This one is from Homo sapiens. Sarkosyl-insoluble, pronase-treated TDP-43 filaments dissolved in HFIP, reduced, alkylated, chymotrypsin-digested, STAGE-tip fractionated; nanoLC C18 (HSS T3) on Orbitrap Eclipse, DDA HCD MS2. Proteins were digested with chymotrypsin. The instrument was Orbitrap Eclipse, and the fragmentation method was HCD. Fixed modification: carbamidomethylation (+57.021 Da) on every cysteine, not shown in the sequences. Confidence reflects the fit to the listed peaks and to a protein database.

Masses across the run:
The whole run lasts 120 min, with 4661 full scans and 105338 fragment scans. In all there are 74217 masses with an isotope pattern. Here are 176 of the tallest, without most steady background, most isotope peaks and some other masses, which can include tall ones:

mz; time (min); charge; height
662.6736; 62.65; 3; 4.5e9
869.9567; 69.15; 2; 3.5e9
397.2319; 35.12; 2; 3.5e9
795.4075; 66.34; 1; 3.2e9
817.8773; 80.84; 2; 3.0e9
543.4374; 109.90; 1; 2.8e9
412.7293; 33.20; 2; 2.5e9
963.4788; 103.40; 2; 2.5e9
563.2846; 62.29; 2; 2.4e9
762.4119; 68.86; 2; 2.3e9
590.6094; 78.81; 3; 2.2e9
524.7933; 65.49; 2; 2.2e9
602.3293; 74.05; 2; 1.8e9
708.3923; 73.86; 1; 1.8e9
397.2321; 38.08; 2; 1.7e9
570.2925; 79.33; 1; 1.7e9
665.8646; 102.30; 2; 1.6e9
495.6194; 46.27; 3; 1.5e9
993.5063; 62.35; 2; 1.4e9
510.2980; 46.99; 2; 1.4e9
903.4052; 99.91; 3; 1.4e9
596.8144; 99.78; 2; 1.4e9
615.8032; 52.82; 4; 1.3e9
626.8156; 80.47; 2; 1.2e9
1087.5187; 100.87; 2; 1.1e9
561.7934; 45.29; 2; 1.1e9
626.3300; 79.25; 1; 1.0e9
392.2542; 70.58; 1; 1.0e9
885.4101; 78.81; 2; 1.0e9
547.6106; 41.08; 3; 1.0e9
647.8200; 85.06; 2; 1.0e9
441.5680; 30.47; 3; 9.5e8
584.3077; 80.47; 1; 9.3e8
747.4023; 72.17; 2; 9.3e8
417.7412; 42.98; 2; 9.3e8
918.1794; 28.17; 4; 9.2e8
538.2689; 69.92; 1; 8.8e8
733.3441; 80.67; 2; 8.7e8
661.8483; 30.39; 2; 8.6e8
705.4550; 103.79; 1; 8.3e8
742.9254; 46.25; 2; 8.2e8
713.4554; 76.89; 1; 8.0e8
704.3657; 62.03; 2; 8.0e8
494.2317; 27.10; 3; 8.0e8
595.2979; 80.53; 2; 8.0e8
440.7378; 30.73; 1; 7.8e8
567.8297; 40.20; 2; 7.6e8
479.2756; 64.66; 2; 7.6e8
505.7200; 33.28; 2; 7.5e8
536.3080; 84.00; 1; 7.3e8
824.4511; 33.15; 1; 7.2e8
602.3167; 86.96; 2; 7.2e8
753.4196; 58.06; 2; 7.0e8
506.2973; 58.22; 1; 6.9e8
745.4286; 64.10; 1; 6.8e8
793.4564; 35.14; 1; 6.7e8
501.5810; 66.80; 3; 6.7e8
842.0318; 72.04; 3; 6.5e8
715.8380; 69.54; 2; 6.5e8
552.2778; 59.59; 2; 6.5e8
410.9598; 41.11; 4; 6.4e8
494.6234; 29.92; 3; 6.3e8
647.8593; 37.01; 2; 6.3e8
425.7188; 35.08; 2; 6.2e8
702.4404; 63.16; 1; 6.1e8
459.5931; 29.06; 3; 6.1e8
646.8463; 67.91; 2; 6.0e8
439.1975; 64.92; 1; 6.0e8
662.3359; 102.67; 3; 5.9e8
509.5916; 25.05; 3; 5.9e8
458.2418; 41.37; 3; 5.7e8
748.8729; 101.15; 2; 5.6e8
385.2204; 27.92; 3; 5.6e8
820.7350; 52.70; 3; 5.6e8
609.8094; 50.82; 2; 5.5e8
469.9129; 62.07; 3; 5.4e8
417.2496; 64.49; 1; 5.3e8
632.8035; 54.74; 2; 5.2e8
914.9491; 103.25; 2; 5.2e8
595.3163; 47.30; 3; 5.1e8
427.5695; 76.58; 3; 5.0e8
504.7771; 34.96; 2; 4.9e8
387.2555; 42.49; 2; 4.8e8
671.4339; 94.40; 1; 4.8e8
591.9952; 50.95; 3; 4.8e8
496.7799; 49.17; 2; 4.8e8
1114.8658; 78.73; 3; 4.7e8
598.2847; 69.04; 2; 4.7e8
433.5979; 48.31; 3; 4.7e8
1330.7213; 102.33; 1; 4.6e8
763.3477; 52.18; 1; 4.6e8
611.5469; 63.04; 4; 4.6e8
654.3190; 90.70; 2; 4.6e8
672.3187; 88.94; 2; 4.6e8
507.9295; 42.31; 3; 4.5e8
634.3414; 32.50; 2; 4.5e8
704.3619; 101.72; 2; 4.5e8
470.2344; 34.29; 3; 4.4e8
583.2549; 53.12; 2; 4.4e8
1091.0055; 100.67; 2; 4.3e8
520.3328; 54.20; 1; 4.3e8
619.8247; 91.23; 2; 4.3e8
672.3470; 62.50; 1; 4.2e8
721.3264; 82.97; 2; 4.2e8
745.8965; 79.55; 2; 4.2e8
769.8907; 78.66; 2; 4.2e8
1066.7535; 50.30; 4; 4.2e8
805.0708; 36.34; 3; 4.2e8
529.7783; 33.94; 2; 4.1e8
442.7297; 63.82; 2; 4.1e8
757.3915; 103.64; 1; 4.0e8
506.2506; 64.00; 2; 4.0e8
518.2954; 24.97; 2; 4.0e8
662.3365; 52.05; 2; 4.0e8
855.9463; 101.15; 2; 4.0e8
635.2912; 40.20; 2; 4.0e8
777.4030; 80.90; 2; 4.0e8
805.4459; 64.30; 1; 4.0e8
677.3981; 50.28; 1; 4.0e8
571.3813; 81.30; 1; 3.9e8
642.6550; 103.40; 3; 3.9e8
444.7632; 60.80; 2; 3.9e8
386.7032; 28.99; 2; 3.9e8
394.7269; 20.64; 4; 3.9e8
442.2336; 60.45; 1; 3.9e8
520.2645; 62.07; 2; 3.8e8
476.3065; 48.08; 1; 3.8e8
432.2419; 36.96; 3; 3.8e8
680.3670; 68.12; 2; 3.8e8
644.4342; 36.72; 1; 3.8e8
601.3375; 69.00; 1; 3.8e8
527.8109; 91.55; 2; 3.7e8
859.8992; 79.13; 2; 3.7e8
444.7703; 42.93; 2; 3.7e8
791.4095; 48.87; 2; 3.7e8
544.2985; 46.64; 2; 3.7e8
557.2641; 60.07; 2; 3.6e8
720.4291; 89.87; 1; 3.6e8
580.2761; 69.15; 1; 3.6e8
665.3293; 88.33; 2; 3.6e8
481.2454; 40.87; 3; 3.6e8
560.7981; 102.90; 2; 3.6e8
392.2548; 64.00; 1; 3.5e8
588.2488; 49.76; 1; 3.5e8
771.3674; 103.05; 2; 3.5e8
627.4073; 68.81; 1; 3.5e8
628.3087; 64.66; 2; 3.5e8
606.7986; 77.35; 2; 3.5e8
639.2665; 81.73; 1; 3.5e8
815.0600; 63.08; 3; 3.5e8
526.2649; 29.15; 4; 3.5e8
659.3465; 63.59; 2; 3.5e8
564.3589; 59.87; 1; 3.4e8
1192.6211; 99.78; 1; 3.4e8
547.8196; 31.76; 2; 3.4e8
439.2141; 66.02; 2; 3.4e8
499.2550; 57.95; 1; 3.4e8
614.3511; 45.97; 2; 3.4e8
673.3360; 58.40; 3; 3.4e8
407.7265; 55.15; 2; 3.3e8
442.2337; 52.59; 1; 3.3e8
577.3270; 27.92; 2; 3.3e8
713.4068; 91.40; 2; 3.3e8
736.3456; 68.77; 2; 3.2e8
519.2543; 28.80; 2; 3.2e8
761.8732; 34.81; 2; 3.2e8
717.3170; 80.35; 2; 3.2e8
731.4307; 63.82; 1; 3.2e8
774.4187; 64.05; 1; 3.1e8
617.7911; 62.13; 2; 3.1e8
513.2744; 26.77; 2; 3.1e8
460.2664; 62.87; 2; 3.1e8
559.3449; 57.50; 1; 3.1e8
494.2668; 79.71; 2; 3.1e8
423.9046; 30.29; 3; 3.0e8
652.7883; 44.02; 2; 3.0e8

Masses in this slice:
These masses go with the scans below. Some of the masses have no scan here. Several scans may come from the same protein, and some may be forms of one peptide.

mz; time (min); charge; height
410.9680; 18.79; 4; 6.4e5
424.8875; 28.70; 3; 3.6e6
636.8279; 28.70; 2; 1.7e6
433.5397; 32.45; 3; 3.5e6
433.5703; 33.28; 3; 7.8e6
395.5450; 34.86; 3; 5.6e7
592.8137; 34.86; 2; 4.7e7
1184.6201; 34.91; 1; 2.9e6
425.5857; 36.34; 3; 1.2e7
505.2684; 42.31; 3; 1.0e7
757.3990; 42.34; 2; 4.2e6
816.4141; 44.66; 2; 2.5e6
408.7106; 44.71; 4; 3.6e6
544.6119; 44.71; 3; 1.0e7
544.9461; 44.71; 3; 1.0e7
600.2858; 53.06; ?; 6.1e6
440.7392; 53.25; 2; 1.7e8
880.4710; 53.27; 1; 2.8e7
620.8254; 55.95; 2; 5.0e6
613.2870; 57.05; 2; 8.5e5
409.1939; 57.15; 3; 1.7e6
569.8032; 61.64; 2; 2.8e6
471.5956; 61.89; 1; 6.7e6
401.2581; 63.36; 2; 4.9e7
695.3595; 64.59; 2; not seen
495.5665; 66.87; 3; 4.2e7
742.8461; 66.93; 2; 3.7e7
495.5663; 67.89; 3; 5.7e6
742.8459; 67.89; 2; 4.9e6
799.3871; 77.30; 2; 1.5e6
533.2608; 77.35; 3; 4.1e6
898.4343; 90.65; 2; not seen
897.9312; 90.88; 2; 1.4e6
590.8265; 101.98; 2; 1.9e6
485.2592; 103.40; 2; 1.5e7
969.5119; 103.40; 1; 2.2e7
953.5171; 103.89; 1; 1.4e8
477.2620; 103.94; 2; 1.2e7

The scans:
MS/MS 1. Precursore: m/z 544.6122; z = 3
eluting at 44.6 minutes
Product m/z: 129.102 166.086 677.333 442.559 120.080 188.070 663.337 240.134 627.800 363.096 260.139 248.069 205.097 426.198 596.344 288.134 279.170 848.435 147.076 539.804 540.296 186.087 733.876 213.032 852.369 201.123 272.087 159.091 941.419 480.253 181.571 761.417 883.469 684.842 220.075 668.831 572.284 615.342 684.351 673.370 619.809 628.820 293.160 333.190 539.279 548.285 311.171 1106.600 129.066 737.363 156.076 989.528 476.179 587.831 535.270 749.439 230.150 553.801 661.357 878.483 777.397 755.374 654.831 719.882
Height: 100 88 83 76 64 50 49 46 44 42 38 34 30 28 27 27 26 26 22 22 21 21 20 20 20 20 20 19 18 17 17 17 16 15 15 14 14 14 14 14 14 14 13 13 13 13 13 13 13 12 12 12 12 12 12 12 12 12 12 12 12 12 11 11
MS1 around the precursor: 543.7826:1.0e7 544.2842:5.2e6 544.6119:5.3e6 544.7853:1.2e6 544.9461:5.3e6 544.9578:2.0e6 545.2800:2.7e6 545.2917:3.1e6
Assigned peaks: immonium F 120.080, y(1) 166.086, a(2) 220.075, b(2) 248.069, y(2) 279.170, b(3) 363.096, b(4) 476.179, b(11) 2+ 627.800, b(12) 2+ 677.333, b(13) 2+ 733.876, b(7)-H2O 852.369, b(8) 941.419
Sequence: SCDLEKHAKGQVLF 0.99
From: Band 4.1-like protein 2 (EPB41L2, O43491)

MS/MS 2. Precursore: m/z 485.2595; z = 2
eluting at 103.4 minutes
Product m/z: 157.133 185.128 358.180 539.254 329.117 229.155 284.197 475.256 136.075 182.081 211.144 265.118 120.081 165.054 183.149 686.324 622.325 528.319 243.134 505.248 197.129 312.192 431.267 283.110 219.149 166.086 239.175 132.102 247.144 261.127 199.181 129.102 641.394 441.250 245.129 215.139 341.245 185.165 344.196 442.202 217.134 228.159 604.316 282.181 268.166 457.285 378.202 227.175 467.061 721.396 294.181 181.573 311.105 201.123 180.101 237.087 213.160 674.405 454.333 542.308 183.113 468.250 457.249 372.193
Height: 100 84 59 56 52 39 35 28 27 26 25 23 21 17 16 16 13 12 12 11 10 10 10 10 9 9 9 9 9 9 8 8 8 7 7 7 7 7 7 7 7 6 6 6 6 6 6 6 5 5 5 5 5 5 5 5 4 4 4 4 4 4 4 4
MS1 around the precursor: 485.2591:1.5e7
Assigned peaks: immonium F 120.081, immonium Y 136.075, a(2) 157.133, y(1) 182.081, int PL-CO 183.149, b(2) 185.128, int LV-CO 185.165, int PL 211.144, int LV 213.160, int FP-CO 217.134, int VF-CO 219.149, int FP 245.129, int VF 247.144, int LM[+15.9949] 261.127, y(2)-CH4SO 265.118, b(3) 284.197, y(2)-H2O 311.105, y(2) 329.117, int VFP 344.196, int PLM[+15.9949] 358.180, y(3)-CH4SO 378.202, b(4) 431.267, y(3) 442.202, y(4)-CH4SO 475.256, int FPLM[+15.9949] 505.248, b(5) 528.319, y(4) 539.254, y(5)-CH4SO 622.325, y(5) 686.324, y(6)-CH4SO 721.396
Sequence: ALVFPLM[+15.9949]Y 0.99
From: Succinate dehydrogenase cytochrome b560 subunit, mitochondrial (SDHC, Q99643)

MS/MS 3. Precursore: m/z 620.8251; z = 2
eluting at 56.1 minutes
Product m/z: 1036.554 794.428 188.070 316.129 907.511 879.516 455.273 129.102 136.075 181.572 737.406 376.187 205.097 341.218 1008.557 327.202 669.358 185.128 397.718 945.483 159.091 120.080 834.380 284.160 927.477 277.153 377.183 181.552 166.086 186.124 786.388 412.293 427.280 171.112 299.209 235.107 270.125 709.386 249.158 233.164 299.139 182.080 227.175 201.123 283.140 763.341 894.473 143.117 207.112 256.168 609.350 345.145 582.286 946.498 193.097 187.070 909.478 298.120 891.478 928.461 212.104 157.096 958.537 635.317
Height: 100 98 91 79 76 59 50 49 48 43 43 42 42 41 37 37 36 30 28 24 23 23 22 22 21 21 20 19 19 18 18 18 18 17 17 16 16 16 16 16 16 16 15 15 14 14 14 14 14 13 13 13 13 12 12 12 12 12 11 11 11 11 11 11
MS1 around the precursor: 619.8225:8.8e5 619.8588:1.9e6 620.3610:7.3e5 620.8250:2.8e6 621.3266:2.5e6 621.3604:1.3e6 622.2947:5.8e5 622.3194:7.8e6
Assigned peaks: immonium W 159.091, y(1) 205.097, int PGQ 283.140, y(2)-H2O 316.129, b(8) 2+ 397.718, a(4) 427.280, b(4) 455.273, int PGQGLE 582.286, b(6) 609.350, b(7) 737.406, b(8) 794.428, a(9) 879.516, b(9) 907.511, a(10) 1008.557, b(10) 1036.554
Sequence: VRQAPGQGLEW 0.99
From: Immunoglobulin heavy variable 1-69D (IGHV1-69D, A0A0B4J2H0) (or a close relative)

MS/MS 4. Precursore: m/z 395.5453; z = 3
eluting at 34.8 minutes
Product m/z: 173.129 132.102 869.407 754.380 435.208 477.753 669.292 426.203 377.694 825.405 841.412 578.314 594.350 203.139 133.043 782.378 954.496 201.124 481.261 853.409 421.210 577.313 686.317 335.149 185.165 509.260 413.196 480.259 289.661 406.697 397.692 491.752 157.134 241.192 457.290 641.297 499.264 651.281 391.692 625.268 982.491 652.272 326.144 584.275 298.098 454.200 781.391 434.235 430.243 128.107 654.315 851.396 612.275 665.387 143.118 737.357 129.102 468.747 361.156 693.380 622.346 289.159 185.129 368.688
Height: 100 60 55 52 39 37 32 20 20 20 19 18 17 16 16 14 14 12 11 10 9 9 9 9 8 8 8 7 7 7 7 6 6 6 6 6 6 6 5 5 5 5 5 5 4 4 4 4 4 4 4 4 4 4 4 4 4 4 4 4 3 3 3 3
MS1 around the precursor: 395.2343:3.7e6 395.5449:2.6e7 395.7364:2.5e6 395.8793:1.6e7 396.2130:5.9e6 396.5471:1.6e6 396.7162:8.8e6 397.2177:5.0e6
Assigned peaks: y(1) 132.102, immonium C(cam) 133.043, a(2) 173.129, y(2)-H2O 185.129, b(2) 201.124, y(2) 203.139, int CH 298.098, b(3) 361.156, b(7)-H2O 2+ 397.692, b(7) 2+ 406.697, b(8)-H2O 2+ 426.203, b(8) 2+ 435.208, int CHR 454.200, b(9) 2+ 491.752, b(5) 654.315, a(8) 841.412, b(8)-H2O 851.396, b(8) 869.407, a(9) 954.496, b(9) 982.491
Sequence: SICHRGTGIAL 0.99
From: Succinate dehydrogenase cytochrome b560 subunit, mitochondrial (SDHC, Q99643)

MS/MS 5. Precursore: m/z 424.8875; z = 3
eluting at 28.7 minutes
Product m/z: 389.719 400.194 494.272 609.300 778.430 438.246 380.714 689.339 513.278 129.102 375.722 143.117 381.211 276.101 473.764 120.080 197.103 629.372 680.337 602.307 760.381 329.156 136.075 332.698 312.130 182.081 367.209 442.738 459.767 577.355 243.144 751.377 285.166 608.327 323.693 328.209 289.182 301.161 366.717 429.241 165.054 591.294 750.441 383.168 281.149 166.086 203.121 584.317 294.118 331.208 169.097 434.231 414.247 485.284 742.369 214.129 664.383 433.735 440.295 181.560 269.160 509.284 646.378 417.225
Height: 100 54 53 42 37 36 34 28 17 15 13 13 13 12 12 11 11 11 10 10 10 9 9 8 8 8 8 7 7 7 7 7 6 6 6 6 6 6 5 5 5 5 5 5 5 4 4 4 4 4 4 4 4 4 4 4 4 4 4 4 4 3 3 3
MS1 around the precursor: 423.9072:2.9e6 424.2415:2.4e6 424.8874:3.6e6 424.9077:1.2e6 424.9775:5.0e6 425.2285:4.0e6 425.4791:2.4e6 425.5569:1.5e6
Assigned peaks: y(2) 276.101, b(2) 285.166, int SGR 301.161, b(3)-NH3 383.168, b(3) 400.194, int SGRL 414.247, b(8)-H2O 2+ 433.735, b(8) 2+ 442.738, a(4) 485.284, b(4) 513.278, b(5) 584.317, y(5) 602.307, y(6) 689.339, y(7)-H2O 742.369, y(7) 760.381
Sequence: RQDIASGRLPC 0.99
From: Band 4.1-like protein 2 (EPB41L2, O43491)

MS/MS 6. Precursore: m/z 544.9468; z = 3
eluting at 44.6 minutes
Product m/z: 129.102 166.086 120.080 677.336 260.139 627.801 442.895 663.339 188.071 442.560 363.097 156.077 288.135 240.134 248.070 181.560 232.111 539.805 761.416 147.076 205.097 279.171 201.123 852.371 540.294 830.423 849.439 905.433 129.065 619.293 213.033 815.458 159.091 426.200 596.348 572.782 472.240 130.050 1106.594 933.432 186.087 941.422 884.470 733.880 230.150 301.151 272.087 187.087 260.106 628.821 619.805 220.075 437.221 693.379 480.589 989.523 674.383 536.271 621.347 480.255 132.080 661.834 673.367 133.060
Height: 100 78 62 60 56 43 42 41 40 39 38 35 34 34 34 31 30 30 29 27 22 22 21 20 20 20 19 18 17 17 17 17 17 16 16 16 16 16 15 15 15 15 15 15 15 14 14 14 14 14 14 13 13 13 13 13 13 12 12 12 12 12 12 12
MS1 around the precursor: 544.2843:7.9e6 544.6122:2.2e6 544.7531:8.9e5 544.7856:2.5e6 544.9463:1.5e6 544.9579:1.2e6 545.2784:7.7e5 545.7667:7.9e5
Assigned peaks: immonium F 120.080, y(1) 166.086, a(2) 220.075, b(2) 248.070, y(2) 279.171, b(3) 363.097, b(11)-NH3 2+ 619.293, b(11) 2+ 627.801, y(6)-NH3 674.383, b(12) 2+ 677.336, b(13) 2+ 733.880, b(7)-H2O 852.371, b(8) 941.422
Sequence: SCDLEKHAKGQVLF at M+1 0.90
From: Band 4.1-like protein 2 (EPB41L2, O43491)

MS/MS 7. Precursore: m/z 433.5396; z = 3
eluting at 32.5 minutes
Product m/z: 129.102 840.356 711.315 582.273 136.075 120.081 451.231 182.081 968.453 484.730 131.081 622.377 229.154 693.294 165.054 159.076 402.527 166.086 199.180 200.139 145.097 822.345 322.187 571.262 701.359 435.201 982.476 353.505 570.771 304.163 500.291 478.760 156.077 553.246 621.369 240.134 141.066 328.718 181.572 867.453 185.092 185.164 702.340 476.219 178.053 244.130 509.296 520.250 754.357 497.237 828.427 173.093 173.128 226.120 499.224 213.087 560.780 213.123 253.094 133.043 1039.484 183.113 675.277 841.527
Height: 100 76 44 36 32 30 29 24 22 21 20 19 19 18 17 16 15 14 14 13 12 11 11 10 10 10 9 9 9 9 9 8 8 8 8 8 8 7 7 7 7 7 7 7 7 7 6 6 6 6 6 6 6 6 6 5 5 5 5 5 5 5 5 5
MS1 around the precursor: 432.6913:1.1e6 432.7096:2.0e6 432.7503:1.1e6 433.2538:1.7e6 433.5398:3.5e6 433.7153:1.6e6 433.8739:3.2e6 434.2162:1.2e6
Assigned peaks: immonium F 120.081, a(2) 131.081, b(2)-H2O 141.066, int TA-CO 145.097, b(2) 159.076, y(1) 166.086, int TA 173.093, int AK 200.139, y(3) 2+ 226.120, y(2) 322.187, y(3) 451.231, y(7)-NH3 2+ 476.219, y(7) 2+ 484.730, y(8) 2+ 520.250, y(9) 2+ 570.771, b(6)-NH3 571.262, y(4) 582.273, y(5)-H2O 693.294, y(5) 711.315, y(6)-H2O 822.345, y(6) 840.356, y(7) 968.453, y(8) 1039.484
Sequence: GTTAKEEMERF 0.99
From: Succinate dehydrogenase cytochrome b560 subunit, mitochondrial (SDHC, Q99643)

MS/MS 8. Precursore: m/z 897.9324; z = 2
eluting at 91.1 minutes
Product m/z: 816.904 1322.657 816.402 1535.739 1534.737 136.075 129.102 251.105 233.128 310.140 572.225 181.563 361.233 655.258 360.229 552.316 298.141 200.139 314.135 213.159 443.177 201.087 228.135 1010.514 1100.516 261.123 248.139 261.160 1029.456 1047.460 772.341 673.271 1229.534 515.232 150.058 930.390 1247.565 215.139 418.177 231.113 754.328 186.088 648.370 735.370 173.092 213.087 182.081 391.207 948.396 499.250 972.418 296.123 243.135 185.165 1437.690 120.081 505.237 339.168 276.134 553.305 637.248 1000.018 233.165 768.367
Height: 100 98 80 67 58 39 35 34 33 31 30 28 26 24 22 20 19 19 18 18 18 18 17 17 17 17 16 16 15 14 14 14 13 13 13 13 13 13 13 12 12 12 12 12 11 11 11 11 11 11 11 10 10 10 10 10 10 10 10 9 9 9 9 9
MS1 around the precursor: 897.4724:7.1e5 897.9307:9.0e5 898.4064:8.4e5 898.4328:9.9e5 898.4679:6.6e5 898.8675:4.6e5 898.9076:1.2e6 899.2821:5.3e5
Assigned peaks: immonium Y 136.075, y(1) 182.081, a(2) 233.128, b(2) 261.123, int PPD 310.140, y(4) 552.316, y(14) 2+ 816.402, y(14) 2+ M+1 816.904, y(8) 1010.514, y(11) 1322.657, y(12) 1437.690, y(13) 1534.737, y(13) M+1 1535.739
Sequence: YPPDPSQLTEDITRY 0.98
From: Band 4.1-like protein 2 (EPB41L2, O43491)

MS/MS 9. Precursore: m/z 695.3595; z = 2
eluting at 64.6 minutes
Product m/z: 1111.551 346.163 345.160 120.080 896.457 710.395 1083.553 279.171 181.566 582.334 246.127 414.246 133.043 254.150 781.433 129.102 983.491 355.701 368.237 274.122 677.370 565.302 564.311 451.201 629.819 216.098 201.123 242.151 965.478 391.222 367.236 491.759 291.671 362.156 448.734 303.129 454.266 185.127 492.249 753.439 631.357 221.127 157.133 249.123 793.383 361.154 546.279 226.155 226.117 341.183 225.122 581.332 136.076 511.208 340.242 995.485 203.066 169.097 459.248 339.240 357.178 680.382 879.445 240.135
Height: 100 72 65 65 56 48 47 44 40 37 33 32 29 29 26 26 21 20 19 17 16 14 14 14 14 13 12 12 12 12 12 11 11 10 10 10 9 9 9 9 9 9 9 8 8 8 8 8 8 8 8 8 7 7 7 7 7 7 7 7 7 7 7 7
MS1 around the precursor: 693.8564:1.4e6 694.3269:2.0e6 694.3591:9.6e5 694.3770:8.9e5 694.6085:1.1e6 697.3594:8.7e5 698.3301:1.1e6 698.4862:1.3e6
Assigned peaks: immonium F 120.080, int PA 169.097, int LS 201.123, int DS 203.066, int SQ 216.098, y(2) 279.171, b(6) 2+ 291.671, b(7) 2+ 355.701, b(8) 2+ 391.222, b(4) 414.246, b(9) 2+ 448.734, b(10) 2+ 492.249, b(6) 582.334, b(12) 2+ 629.819, b(7) 710.395, a(8) 753.439, b(8) 781.433, b(9) 896.457, b(10)-H2O 965.478, b(10) 983.491, a(11) 1083.553, b(11) 1111.551
Sequence: RGLSPAQADSQFL 0.99
From: Band 4.1-like protein 2 (EPB41L2, O43491)

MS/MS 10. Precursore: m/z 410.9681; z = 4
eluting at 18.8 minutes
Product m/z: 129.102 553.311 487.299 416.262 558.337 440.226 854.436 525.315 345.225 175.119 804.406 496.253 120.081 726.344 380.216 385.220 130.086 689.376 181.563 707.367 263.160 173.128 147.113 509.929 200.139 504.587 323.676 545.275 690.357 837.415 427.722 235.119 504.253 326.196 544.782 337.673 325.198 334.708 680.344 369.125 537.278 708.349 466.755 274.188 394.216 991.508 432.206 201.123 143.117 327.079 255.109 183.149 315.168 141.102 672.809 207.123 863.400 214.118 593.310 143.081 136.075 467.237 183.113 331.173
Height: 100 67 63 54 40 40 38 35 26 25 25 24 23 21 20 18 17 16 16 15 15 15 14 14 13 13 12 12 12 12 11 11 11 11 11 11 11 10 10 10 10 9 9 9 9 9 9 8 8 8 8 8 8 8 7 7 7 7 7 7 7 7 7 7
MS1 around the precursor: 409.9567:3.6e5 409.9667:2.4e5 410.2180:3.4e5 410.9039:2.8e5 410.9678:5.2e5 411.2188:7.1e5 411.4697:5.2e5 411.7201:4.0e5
Assigned peaks: immonium F 120.081, y(1)-H2O 129.102, y(1)-NH3 130.086, y(1) 147.113, a(2) 201.123, int RPA 325.198, y(8) 3+ 331.173, b(3) 385.220, b(7) 2+ 394.216, y(7) 2+ 427.722, int DRPA 440.226, y(8) 2+ 496.253, y(13) 3+ 509.929, a(5) 525.315, y(9) 2+ 544.782, b(5) 553.311, y(6) 707.367, y(7)-NH3 837.415, y(7) 854.436, y(8) 991.508
Sequence: IDRPAPHFERTSSK 0.99
From: Band 4.1-like protein 2 (EPB41L2, O43491)

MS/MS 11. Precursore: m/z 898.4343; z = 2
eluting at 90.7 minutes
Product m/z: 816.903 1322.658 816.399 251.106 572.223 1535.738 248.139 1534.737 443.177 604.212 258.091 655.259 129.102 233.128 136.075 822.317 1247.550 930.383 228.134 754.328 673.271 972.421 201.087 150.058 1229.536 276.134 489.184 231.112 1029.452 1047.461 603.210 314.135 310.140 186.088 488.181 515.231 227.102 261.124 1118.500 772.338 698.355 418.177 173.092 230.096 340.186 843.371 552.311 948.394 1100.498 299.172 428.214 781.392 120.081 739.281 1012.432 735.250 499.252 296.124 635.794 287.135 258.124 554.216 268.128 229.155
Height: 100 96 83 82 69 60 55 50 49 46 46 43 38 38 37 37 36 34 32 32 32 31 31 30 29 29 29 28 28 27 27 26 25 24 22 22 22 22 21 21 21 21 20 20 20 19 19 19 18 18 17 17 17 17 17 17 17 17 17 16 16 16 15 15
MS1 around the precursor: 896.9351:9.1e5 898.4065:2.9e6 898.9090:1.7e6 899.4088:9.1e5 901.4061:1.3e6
Assigned peaks: immonium Y 136.075, a(2) 233.128, b(2) 261.124, y(4) 552.311, y(14) 2+ 816.399, y(14) 2+ M+1 816.903, y(11) 1322.658, y(13) 1534.737, y(13) M+1 1535.738
Sequence: YPPDPSQLTEDITRY at M+1 0.75 / anything else 0.25
From: Band 4.1-like protein 2 (EPB41L2, O43491), if the peptide is right

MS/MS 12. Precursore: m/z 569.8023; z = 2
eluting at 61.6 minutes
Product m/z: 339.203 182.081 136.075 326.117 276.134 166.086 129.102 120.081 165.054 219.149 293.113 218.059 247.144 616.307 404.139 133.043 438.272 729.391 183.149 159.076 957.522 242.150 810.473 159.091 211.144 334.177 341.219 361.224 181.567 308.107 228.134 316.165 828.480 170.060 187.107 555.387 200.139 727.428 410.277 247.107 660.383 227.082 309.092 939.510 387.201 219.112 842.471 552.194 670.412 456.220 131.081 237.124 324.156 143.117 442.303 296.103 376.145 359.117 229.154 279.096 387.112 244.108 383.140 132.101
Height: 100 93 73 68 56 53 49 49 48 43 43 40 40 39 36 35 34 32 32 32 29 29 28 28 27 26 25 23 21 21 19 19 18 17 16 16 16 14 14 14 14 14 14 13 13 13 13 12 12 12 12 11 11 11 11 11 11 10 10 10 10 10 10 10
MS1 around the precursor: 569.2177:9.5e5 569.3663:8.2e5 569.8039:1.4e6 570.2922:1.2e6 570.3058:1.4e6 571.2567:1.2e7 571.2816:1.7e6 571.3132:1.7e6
Assigned peaks: immonium Y 136.075, y(1) 182.081, b(2)-NH3 211.144, y(2)-H2O 293.113, b(4) 442.303, b(5) 555.387, b(6) 670.412, b(7) 727.428, b(8)-H2O 810.473, b(8) 828.480, b(9)-H2O 939.510, b(9) 957.522
Sequence: KVTLLDGTEY 0.99
From: Band 4.1-like protein 2 (EPB41L2, O43491)

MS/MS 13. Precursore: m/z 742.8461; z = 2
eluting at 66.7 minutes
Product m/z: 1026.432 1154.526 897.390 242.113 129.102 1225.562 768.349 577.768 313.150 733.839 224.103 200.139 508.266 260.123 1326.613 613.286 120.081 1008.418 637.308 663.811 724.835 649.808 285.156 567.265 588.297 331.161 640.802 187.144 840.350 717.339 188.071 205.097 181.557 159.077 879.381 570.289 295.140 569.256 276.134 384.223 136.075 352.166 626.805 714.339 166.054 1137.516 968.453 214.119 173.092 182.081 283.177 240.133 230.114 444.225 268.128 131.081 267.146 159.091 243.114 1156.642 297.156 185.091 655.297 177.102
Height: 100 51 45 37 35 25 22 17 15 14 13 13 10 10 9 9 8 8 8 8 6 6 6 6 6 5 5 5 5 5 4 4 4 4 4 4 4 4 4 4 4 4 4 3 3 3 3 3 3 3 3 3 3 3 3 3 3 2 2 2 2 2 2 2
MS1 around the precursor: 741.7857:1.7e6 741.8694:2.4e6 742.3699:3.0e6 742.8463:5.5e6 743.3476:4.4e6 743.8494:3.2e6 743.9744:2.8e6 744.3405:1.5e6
Compared with scan 7, this peptide measures about 186.08 Da heavier. The peaks in common include scan 7's b(2). Moved by the same mass: scan 7's y(1) to 352.166 (y(2) here), y(2) to 508.266 (y(3) here), y(3) to 637.308 (y(4) here), y(4) to 768.349 (y(5) here), y(5) to 897.390 (y(6) here).
Assigned peaks: immonium F 120.081, a(2) 131.081, b(2) 159.077, immonium W 159.091, int TA 173.092, int AK 200.139, y(1) 205.097, b(3)-H2O 242.113, b(3) 260.123, b(4)-H2O 313.150, b(4) 331.161, y(2) 352.166, y(3) 508.266, b(10) 2+ 567.265, y(8)-NH3 2+ 569.256, b(6)-H2O 570.289, y(8) 2+ 577.768, b(6) 588.297, y(9) 2+ 613.286, y(4) 637.308, b(11) 2+ 640.802, y(10)-NH3 2+ 655.297, y(10) 2+ 663.811, y(11) 2+ 714.339, b(7) 717.339, precursor-H2O 2+ 733.839, y(5) 768.349, y(6)-H2O 879.381, y(6) 897.390, y(7)-H2O 1008.418, y(7) 1026.432, y(8) 1154.526, y(9) 1225.562, y(10) 1326.613
Sequence: GTTAKEEMERFW 0.99
From: Succinate dehydrogenase cytochrome b560 subunit, mitochondrial (SDHC, Q99643)

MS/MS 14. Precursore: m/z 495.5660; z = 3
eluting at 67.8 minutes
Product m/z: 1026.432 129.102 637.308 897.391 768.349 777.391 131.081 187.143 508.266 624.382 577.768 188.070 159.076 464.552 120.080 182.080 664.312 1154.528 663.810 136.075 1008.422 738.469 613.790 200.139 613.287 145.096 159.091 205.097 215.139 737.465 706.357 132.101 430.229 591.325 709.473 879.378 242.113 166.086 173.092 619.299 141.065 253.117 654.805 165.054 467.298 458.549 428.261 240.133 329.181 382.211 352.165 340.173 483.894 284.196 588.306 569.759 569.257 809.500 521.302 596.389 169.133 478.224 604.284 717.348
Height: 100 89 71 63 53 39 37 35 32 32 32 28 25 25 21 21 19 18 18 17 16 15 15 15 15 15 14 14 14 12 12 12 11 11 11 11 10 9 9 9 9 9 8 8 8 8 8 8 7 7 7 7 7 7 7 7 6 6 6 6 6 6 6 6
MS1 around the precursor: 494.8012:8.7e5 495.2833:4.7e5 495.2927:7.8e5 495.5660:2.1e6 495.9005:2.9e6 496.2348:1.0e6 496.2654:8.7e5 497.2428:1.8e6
Same neutral mass as scan 13, at another charge. Recurring here: that scan's y(4), y(5), y(6), y(7), y(8), y(8) 2+, y(9) 2+ and y(10) 2+.
Assigned peaks: immonium F 120.080, a(2) 131.081, b(2)-H2O 141.065, int TA-CO 145.096, b(2) 159.076, immonium W 159.091, int TA 173.092, int AK 200.139, y(1) 205.097, b(3)-H2O 242.113, int AKE 329.181, y(2) 352.165, int TAKE 430.229, y(3) 508.266, y(8)-NH3 2+ 569.257, y(8)-NH3 2+ M+1 569.759, y(8) 2+ 577.768, y(9)-H2O 2+ 604.284, y(9) 2+ 613.287, y(9) 2+ M+1 613.790, y(4)-H2O 619.299, y(4) 637.308, y(10)-H2O 2+ 654.805, y(10) 2+ 663.810, y(10) 2+ M+1 664.312, y(5) 768.349, y(6)-H2O 879.378, y(6) 897.391, y(7)-H2O 1008.422, y(7) 1026.432, y(8) 1154.528
Sequence: GTTAKEEMERFW 0.99
From: Succinate dehydrogenase cytochrome b560 subunit, mitochondrial (SDHC, Q99643)

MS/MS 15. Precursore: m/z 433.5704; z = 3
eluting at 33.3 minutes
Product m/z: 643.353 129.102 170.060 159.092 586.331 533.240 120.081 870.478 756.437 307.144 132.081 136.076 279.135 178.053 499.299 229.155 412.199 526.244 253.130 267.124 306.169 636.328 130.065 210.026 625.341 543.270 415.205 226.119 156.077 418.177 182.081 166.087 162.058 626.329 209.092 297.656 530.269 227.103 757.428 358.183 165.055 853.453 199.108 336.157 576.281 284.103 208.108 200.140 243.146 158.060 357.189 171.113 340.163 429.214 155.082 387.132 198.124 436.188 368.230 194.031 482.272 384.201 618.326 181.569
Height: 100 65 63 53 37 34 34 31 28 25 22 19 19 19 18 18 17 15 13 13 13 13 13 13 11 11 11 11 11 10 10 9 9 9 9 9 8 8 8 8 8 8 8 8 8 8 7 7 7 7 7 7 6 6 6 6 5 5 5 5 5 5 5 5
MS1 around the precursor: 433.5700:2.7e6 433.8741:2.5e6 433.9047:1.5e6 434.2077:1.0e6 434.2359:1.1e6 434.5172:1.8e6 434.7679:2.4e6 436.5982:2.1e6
Assigned peaks: immonium W 159.092, y(2) 229.155, b(2)-NH3 284.103, b(6) 2+ 357.189, int SNR 358.183, y(3)-NH3 368.230, b(3)-NH3 412.199, int GSNR 415.205, y(4)-NH3 482.272, y(4) 499.299, b(4)-NH3 526.244, b(4) 543.270, y(5) 586.331, y(6)-H2O 625.341, y(6)-NH3 626.329, y(6) 643.353, y(7) 756.437, y(8)-NH3 853.453, y(8) 870.478
Sequence: WNKNIGSNRPL 0.99
From: Succinate dehydrogenase cytochrome b560 subunit, mitochondrial (SDHC, Q99643)

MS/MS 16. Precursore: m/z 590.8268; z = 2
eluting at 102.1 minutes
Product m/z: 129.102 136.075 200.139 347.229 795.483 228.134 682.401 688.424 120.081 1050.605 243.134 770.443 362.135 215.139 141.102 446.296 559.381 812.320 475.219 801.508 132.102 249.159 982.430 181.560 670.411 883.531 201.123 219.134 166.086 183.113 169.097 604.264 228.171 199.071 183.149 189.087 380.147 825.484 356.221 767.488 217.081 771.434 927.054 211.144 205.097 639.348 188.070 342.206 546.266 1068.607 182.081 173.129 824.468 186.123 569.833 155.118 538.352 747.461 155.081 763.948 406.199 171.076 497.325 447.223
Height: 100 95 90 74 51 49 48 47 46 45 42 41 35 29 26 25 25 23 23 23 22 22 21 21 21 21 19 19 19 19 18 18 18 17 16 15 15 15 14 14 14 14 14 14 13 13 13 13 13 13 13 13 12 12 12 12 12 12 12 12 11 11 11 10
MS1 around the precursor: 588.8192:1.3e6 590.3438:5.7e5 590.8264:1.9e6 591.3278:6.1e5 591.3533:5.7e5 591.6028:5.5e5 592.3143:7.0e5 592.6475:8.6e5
Assigned peaks: y(1) 132.102, immonium Y 136.075, a(2) 189.087, b(2)-H2O 199.071, y(2)-H2O 201.123, b(2) 217.081, y(2) 219.134, y(3) 347.229, b(3)-H2O 362.135, b(3) 380.147, int YLE 406.199, y(4) 446.296, b(4)-H2O 475.219, y(5) 559.381, b(5)-H2O 604.264, y(6)-H2O 670.411, y(6) 688.424, y(7) 801.508
Sequence: ESYLELVKSL 0.99
From: Succinate dehydrogenase cytochrome b560 subunit, mitochondrial (SDHC, Q99643)

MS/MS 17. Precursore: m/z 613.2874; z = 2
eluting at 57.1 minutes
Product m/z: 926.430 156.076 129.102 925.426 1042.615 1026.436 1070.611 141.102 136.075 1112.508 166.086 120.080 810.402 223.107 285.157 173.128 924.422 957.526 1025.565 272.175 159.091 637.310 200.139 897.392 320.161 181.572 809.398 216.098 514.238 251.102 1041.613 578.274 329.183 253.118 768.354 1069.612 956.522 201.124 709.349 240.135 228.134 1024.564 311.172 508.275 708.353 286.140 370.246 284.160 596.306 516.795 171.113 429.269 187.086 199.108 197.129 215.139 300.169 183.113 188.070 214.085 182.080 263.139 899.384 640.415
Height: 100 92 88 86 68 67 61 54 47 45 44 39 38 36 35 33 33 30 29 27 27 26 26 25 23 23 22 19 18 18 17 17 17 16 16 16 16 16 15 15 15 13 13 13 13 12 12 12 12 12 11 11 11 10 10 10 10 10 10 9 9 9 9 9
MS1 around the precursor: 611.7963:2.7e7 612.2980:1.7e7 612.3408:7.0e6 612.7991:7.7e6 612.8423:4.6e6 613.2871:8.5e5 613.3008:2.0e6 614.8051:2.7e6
Against scan 14, this peptide measures about 259.12 Da lighter. Recurring here: that scan's y(4), y(5), y(6) and y(7).
Assigned peaks: immonium F 120.080, immonium W 159.091, b(2)-NH3 183.113, y(1)-H2O 187.086, b(2) 200.139, b(3)-H2O 311.172, b(3) 329.183, y(4) 637.310, y(5) 768.354, y(6) 897.392, y(7) 1026.436
Sequence: AKEEMERFW 0.98
From: Succinate dehydrogenase cytochrome b560 subunit, mitochondrial (SDHC, Q99643)

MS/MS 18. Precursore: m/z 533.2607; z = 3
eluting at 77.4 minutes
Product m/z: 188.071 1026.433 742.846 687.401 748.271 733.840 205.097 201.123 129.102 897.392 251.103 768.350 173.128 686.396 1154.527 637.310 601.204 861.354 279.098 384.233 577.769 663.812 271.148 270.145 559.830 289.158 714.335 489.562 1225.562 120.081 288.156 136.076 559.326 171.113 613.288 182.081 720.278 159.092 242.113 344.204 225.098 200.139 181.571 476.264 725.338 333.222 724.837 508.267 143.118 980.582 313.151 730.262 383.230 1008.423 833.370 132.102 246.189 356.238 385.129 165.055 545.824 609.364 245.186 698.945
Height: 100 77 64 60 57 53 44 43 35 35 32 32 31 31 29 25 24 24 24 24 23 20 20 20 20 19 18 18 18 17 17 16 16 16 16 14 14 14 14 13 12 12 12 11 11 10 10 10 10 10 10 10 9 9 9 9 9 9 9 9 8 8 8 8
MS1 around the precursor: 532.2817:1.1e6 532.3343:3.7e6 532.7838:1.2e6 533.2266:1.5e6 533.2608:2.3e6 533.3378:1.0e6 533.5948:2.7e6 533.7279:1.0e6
Compared with scan 13, this peptide measures about 113.08 Da heavier. The peaks in common include that scan's y(6), y(7), y(8), y(8) 2+, y(9), y(9) 2+, y(10) 2+ and y(11) 2+.
Assigned peaks: immonium F 120.081, a(2) 143.118, immonium W 159.092, b(2) 171.113, y(1) 205.097, y(3) 508.267, y(8) 2+ 577.769, y(9) 2+ 613.288, y(4) 637.310, y(10) 2+ 663.812, y(11) 2+ 714.335, y(12)-H2O 2+ 733.840, y(12) 2+ 742.846, y(5) 768.350, y(6) 897.392, y(7)-H2O 1008.423, y(7) 1026.433, y(8) 1154.527, y(9) 1225.562
Sequence: LGTTAKEEMERFW 0.99
From: Succinate dehydrogenase cytochrome b560 subunit, mitochondrial (SDHC, Q99643)

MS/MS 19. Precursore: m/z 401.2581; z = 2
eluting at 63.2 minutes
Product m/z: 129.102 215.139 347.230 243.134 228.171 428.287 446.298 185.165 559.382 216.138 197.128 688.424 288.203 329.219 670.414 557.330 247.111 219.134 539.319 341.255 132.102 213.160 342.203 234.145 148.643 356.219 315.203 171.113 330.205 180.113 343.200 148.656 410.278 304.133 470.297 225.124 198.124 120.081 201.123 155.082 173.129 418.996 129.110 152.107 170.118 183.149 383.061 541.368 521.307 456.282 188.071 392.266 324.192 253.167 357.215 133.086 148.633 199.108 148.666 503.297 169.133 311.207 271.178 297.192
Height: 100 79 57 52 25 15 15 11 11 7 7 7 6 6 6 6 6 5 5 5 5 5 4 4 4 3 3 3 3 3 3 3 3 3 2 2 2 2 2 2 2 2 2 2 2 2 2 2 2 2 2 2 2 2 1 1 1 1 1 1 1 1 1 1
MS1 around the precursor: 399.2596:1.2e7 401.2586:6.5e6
Against scan 16, the neutral mass is about 379.14 Da lighter. Recurring here: that scan's y(1), y(2), y(3), y(4), y(5) and y(6).
Assigned peaks: y(1) 132.102, int LV-CO 185.165, y(2)-H2O 201.123, int LV 213.160, a(2) 215.139, y(2) 219.134, b(2)-H2O 225.124, int VK 228.171, b(2) 243.134, int VKS-H2O 297.192, int VKS 315.203, int ELV-H2O 324.192, y(3)-H2O 329.219, y(3)-NH3 330.205, int LVK 341.255, int ELV 342.203, y(3) 347.230, b(3) 356.219, y(4)-H2O 428.287, y(4) 446.298, int ELVK 470.297, y(5)-H2O 541.368, y(5) 559.382, b(6) 670.414, y(6) 688.424
Sequence: LELVKSL 0.90 / EIIVKSI 0.10
From: Succinate dehydrogenase cytochrome b560 subunit, mitochondrial (SDHC, Q99643)

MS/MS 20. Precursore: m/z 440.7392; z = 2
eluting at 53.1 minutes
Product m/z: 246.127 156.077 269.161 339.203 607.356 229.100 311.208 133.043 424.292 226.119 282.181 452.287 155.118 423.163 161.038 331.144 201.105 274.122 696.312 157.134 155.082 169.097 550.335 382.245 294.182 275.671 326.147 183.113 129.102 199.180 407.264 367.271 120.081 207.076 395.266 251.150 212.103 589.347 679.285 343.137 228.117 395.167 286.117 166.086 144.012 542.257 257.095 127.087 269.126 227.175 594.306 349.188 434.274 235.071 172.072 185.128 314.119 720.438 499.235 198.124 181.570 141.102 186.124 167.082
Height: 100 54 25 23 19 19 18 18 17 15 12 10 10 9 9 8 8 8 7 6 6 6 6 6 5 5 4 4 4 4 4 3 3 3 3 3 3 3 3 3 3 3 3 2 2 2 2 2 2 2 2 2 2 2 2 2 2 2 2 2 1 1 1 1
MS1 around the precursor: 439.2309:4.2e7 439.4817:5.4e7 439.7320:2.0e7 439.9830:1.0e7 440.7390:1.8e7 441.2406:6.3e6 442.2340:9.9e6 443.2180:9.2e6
Assigned peaks: int GP-CO 127.087, a(1) 133.043, int PA-CO 141.102, int GP 155.082, y(1) 156.077, int AL-CO 157.134, int PA 169.097, int AL 185.128, int LI-CO 199.180, int GPA 226.119, int LI 227.175, a(2) 246.127, y(2)-H2O 251.150, y(2) 269.161, b(2) 274.122, y(5) 2+ 275.671, int PAL 282.181, b(3) 331.144, int LGPA 339.203, y(3) 382.245, int PALI 395.266, b(5) 499.235, y(5) 550.335, b(6)-H2O 594.306, y(6) 607.356, y(7) 720.438
Sequence: CLGPALIH 0.95
From: Succinate dehydrogenase cytochrome b560 subunit, mitochondrial (SDHC, Q99643)

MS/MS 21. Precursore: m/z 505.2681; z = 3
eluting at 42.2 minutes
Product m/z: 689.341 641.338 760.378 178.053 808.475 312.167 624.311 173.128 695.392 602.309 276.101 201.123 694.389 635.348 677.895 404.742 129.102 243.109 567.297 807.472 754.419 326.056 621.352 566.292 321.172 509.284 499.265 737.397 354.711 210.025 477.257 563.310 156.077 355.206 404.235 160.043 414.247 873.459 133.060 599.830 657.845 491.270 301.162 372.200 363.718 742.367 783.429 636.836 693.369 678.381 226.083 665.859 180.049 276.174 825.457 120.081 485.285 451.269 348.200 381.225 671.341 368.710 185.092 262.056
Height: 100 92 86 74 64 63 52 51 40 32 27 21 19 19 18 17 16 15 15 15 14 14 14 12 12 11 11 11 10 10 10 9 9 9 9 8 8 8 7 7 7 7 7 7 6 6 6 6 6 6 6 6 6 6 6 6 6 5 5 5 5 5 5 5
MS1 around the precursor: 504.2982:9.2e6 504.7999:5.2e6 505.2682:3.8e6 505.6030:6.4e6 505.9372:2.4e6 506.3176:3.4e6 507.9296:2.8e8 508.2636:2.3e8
Against scan 5, the neutral mass is about 241.14 Da heavier. Recurring here: that scan's y(2), y(5), y(6) and y(7). Moved by the same mass, divided by the ion's charge: that scan's b(3) to 641.338 (b(5) here), b(4) to 754.419 (b(6) here), b(5) to 825.457 (b(7) here), b(8) 2+ to 563.310 (b(10) 2+ here).
Assigned peaks: y(2) 276.101, int SGR 301.162, b(5)-H2O 2+ 312.167, b(5) 2+ 321.172, b(6)-H2O 2+ 368.710, int ASGR 372.200, b(3)-NH3 381.225, int SGRL 414.247, precursor-H2O 3+ 499.265, b(4)-NH3 509.284, b(10) 2+ 563.310, y(5) 602.309, b(5)-NH3 624.311, b(5) 641.338, y(6) 689.341, y(12) 2+ 693.369, b(6)-NH3 737.397, y(7)-H2O 742.367, b(6) 754.419, y(7) 760.378, b(7) 825.457, y(8) 873.459
Sequence: QLRQDIASGRLPC 0.99
From: Band 4.1-like protein 2 (EPB41L2, O43491)

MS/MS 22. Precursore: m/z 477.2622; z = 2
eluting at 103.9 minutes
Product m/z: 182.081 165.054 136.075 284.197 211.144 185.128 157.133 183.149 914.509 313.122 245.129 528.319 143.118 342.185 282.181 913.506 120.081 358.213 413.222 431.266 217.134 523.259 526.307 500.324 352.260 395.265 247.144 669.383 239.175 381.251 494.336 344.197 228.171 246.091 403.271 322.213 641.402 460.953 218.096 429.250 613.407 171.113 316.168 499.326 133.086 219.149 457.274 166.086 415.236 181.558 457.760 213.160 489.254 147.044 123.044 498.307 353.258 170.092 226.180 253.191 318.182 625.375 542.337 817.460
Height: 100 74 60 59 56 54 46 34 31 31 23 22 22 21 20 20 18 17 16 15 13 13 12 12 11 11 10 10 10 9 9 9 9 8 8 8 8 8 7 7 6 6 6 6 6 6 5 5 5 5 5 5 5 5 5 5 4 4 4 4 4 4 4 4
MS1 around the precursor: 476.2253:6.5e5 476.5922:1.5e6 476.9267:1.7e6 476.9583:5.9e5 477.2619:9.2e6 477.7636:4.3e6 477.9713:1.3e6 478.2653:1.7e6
Against scan 2, the neutral mass is about 15.99 Da lighter. Recurring here: scan 2's b(2), b(3), b(4), b(5) and y(1). Moved by the same mass: scan 2's y(2) to 313.122, y(4) to 523.259.
Assigned peaks: immonium F 120.081, immonium Y 136.075, a(2) 157.133, y(1) 182.081, int PL-CO 183.149, b(2) 185.128, int PL 211.144, int LV 213.160, int FP-CO 217.134, int VF-CO 219.149, int FP 245.129, int VF 247.144, b(3) 284.197, y(2) 313.122, int PLM 342.185, int VFP 344.197, int FPL 358.213, a(4) 403.271, b(4) 431.266, int FPLM 489.254, a(5) 500.324, y(4) 523.259, b(5) 528.319, a(6) 613.407, b(6) 641.402
Sequence: ALVFPLMY 0.99
From: Succinate dehydrogenase cytochrome b560 subunit, mitochondrial (SDHC, Q99643)

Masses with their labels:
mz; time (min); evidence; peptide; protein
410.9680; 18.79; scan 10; IDRPAPHFERTSSK; EPB41L2
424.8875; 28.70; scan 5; RQDIASGRLPC; EPB41L2
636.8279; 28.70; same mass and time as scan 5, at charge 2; RQDIASGRLPC; EPB41L2
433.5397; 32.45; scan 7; GTTAKEEMERF; SDHC
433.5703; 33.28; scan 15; WNKNIGSNRPL; SDHC
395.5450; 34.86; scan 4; SICHRGTGIAL; SDHC
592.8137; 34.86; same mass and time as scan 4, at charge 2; SICHRGTGIAL; SDHC
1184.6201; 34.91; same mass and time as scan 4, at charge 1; SICHRGTGIAL; SDHC
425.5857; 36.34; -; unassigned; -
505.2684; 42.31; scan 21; QLRQDIASGRLPC; EPB41L2
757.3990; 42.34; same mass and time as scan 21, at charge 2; QLRQDIASGRLPC; EPB41L2
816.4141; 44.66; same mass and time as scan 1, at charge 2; SCDLEKHAKGQVLF; EPB41L2
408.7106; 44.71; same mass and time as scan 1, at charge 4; SCDLEKHAKGQVLF; EPB41L2
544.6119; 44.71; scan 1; SCDLEKHAKGQVLF; EPB41L2
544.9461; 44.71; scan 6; SCDLEKHAKGQVLF at M+1; EPB41L2
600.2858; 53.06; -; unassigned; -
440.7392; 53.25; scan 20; CLGPALIH; SDHC
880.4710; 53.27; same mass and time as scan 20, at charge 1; CLGPALIH; SDHC
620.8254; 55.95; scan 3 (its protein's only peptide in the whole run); VRQAPGQGLEW; IGHV1-69D (or a close relative) (rests on one peptide)
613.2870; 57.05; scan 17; AKEEMERFW; SDHC
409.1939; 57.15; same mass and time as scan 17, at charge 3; AKEEMERFW; SDHC
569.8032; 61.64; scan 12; KVTLLDGTEY; EPB41L2
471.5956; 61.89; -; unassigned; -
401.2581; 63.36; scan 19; LELVKSL; SDHC
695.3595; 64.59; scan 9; RGLSPAQADSQFL; EPB41L2
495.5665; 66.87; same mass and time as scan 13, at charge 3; GTTAKEEMERFW; SDHC
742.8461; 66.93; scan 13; GTTAKEEMERFW; SDHC
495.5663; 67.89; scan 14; GTTAKEEMERFW; SDHC
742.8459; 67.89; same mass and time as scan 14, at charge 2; GTTAKEEMERFW; SDHC
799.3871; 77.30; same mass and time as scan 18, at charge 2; LGTTAKEEMERFW; SDHC
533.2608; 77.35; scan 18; LGTTAKEEMERFW; SDHC
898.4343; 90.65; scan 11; YPPDPSQLTEDITRY at M+1 (uncertain); EPB41L2, if the peptide is right
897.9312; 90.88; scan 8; YPPDPSQLTEDITRY; EPB41L2
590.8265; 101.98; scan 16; ESYLELVKSL; SDHC
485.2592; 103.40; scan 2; ALVFPLM[+15.9949]Y; SDHC
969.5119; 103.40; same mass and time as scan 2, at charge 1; ALVFPLM[+15.9949]Y; SDHC
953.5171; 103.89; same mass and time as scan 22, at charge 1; ALVFPLMY; SDHC
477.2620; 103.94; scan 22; ALVFPLMY; SDHC

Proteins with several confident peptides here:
- Scans 1, 5, 6, 8, 9, 10, 12 and 21: 7 peptides of Band 4.1-like protein 2 (EPB41L2, O43491). These scans cover residues 221-244, 297-311, 316-328, 383-395 and 532-545 of its 1005 residues. Scan 11 may belong here too.
- Scans 2, 4, 7, 13, 14, 15, 16, 17, 18, 19, 20 and 22: 10 peptides of Succinate dehydrogenase cytochrome b560 subunit, mitochondrial (SDHC, Q99643). These scans cover residues 30-52, 68-78, 97-114 and 119-126 of its 169 residues.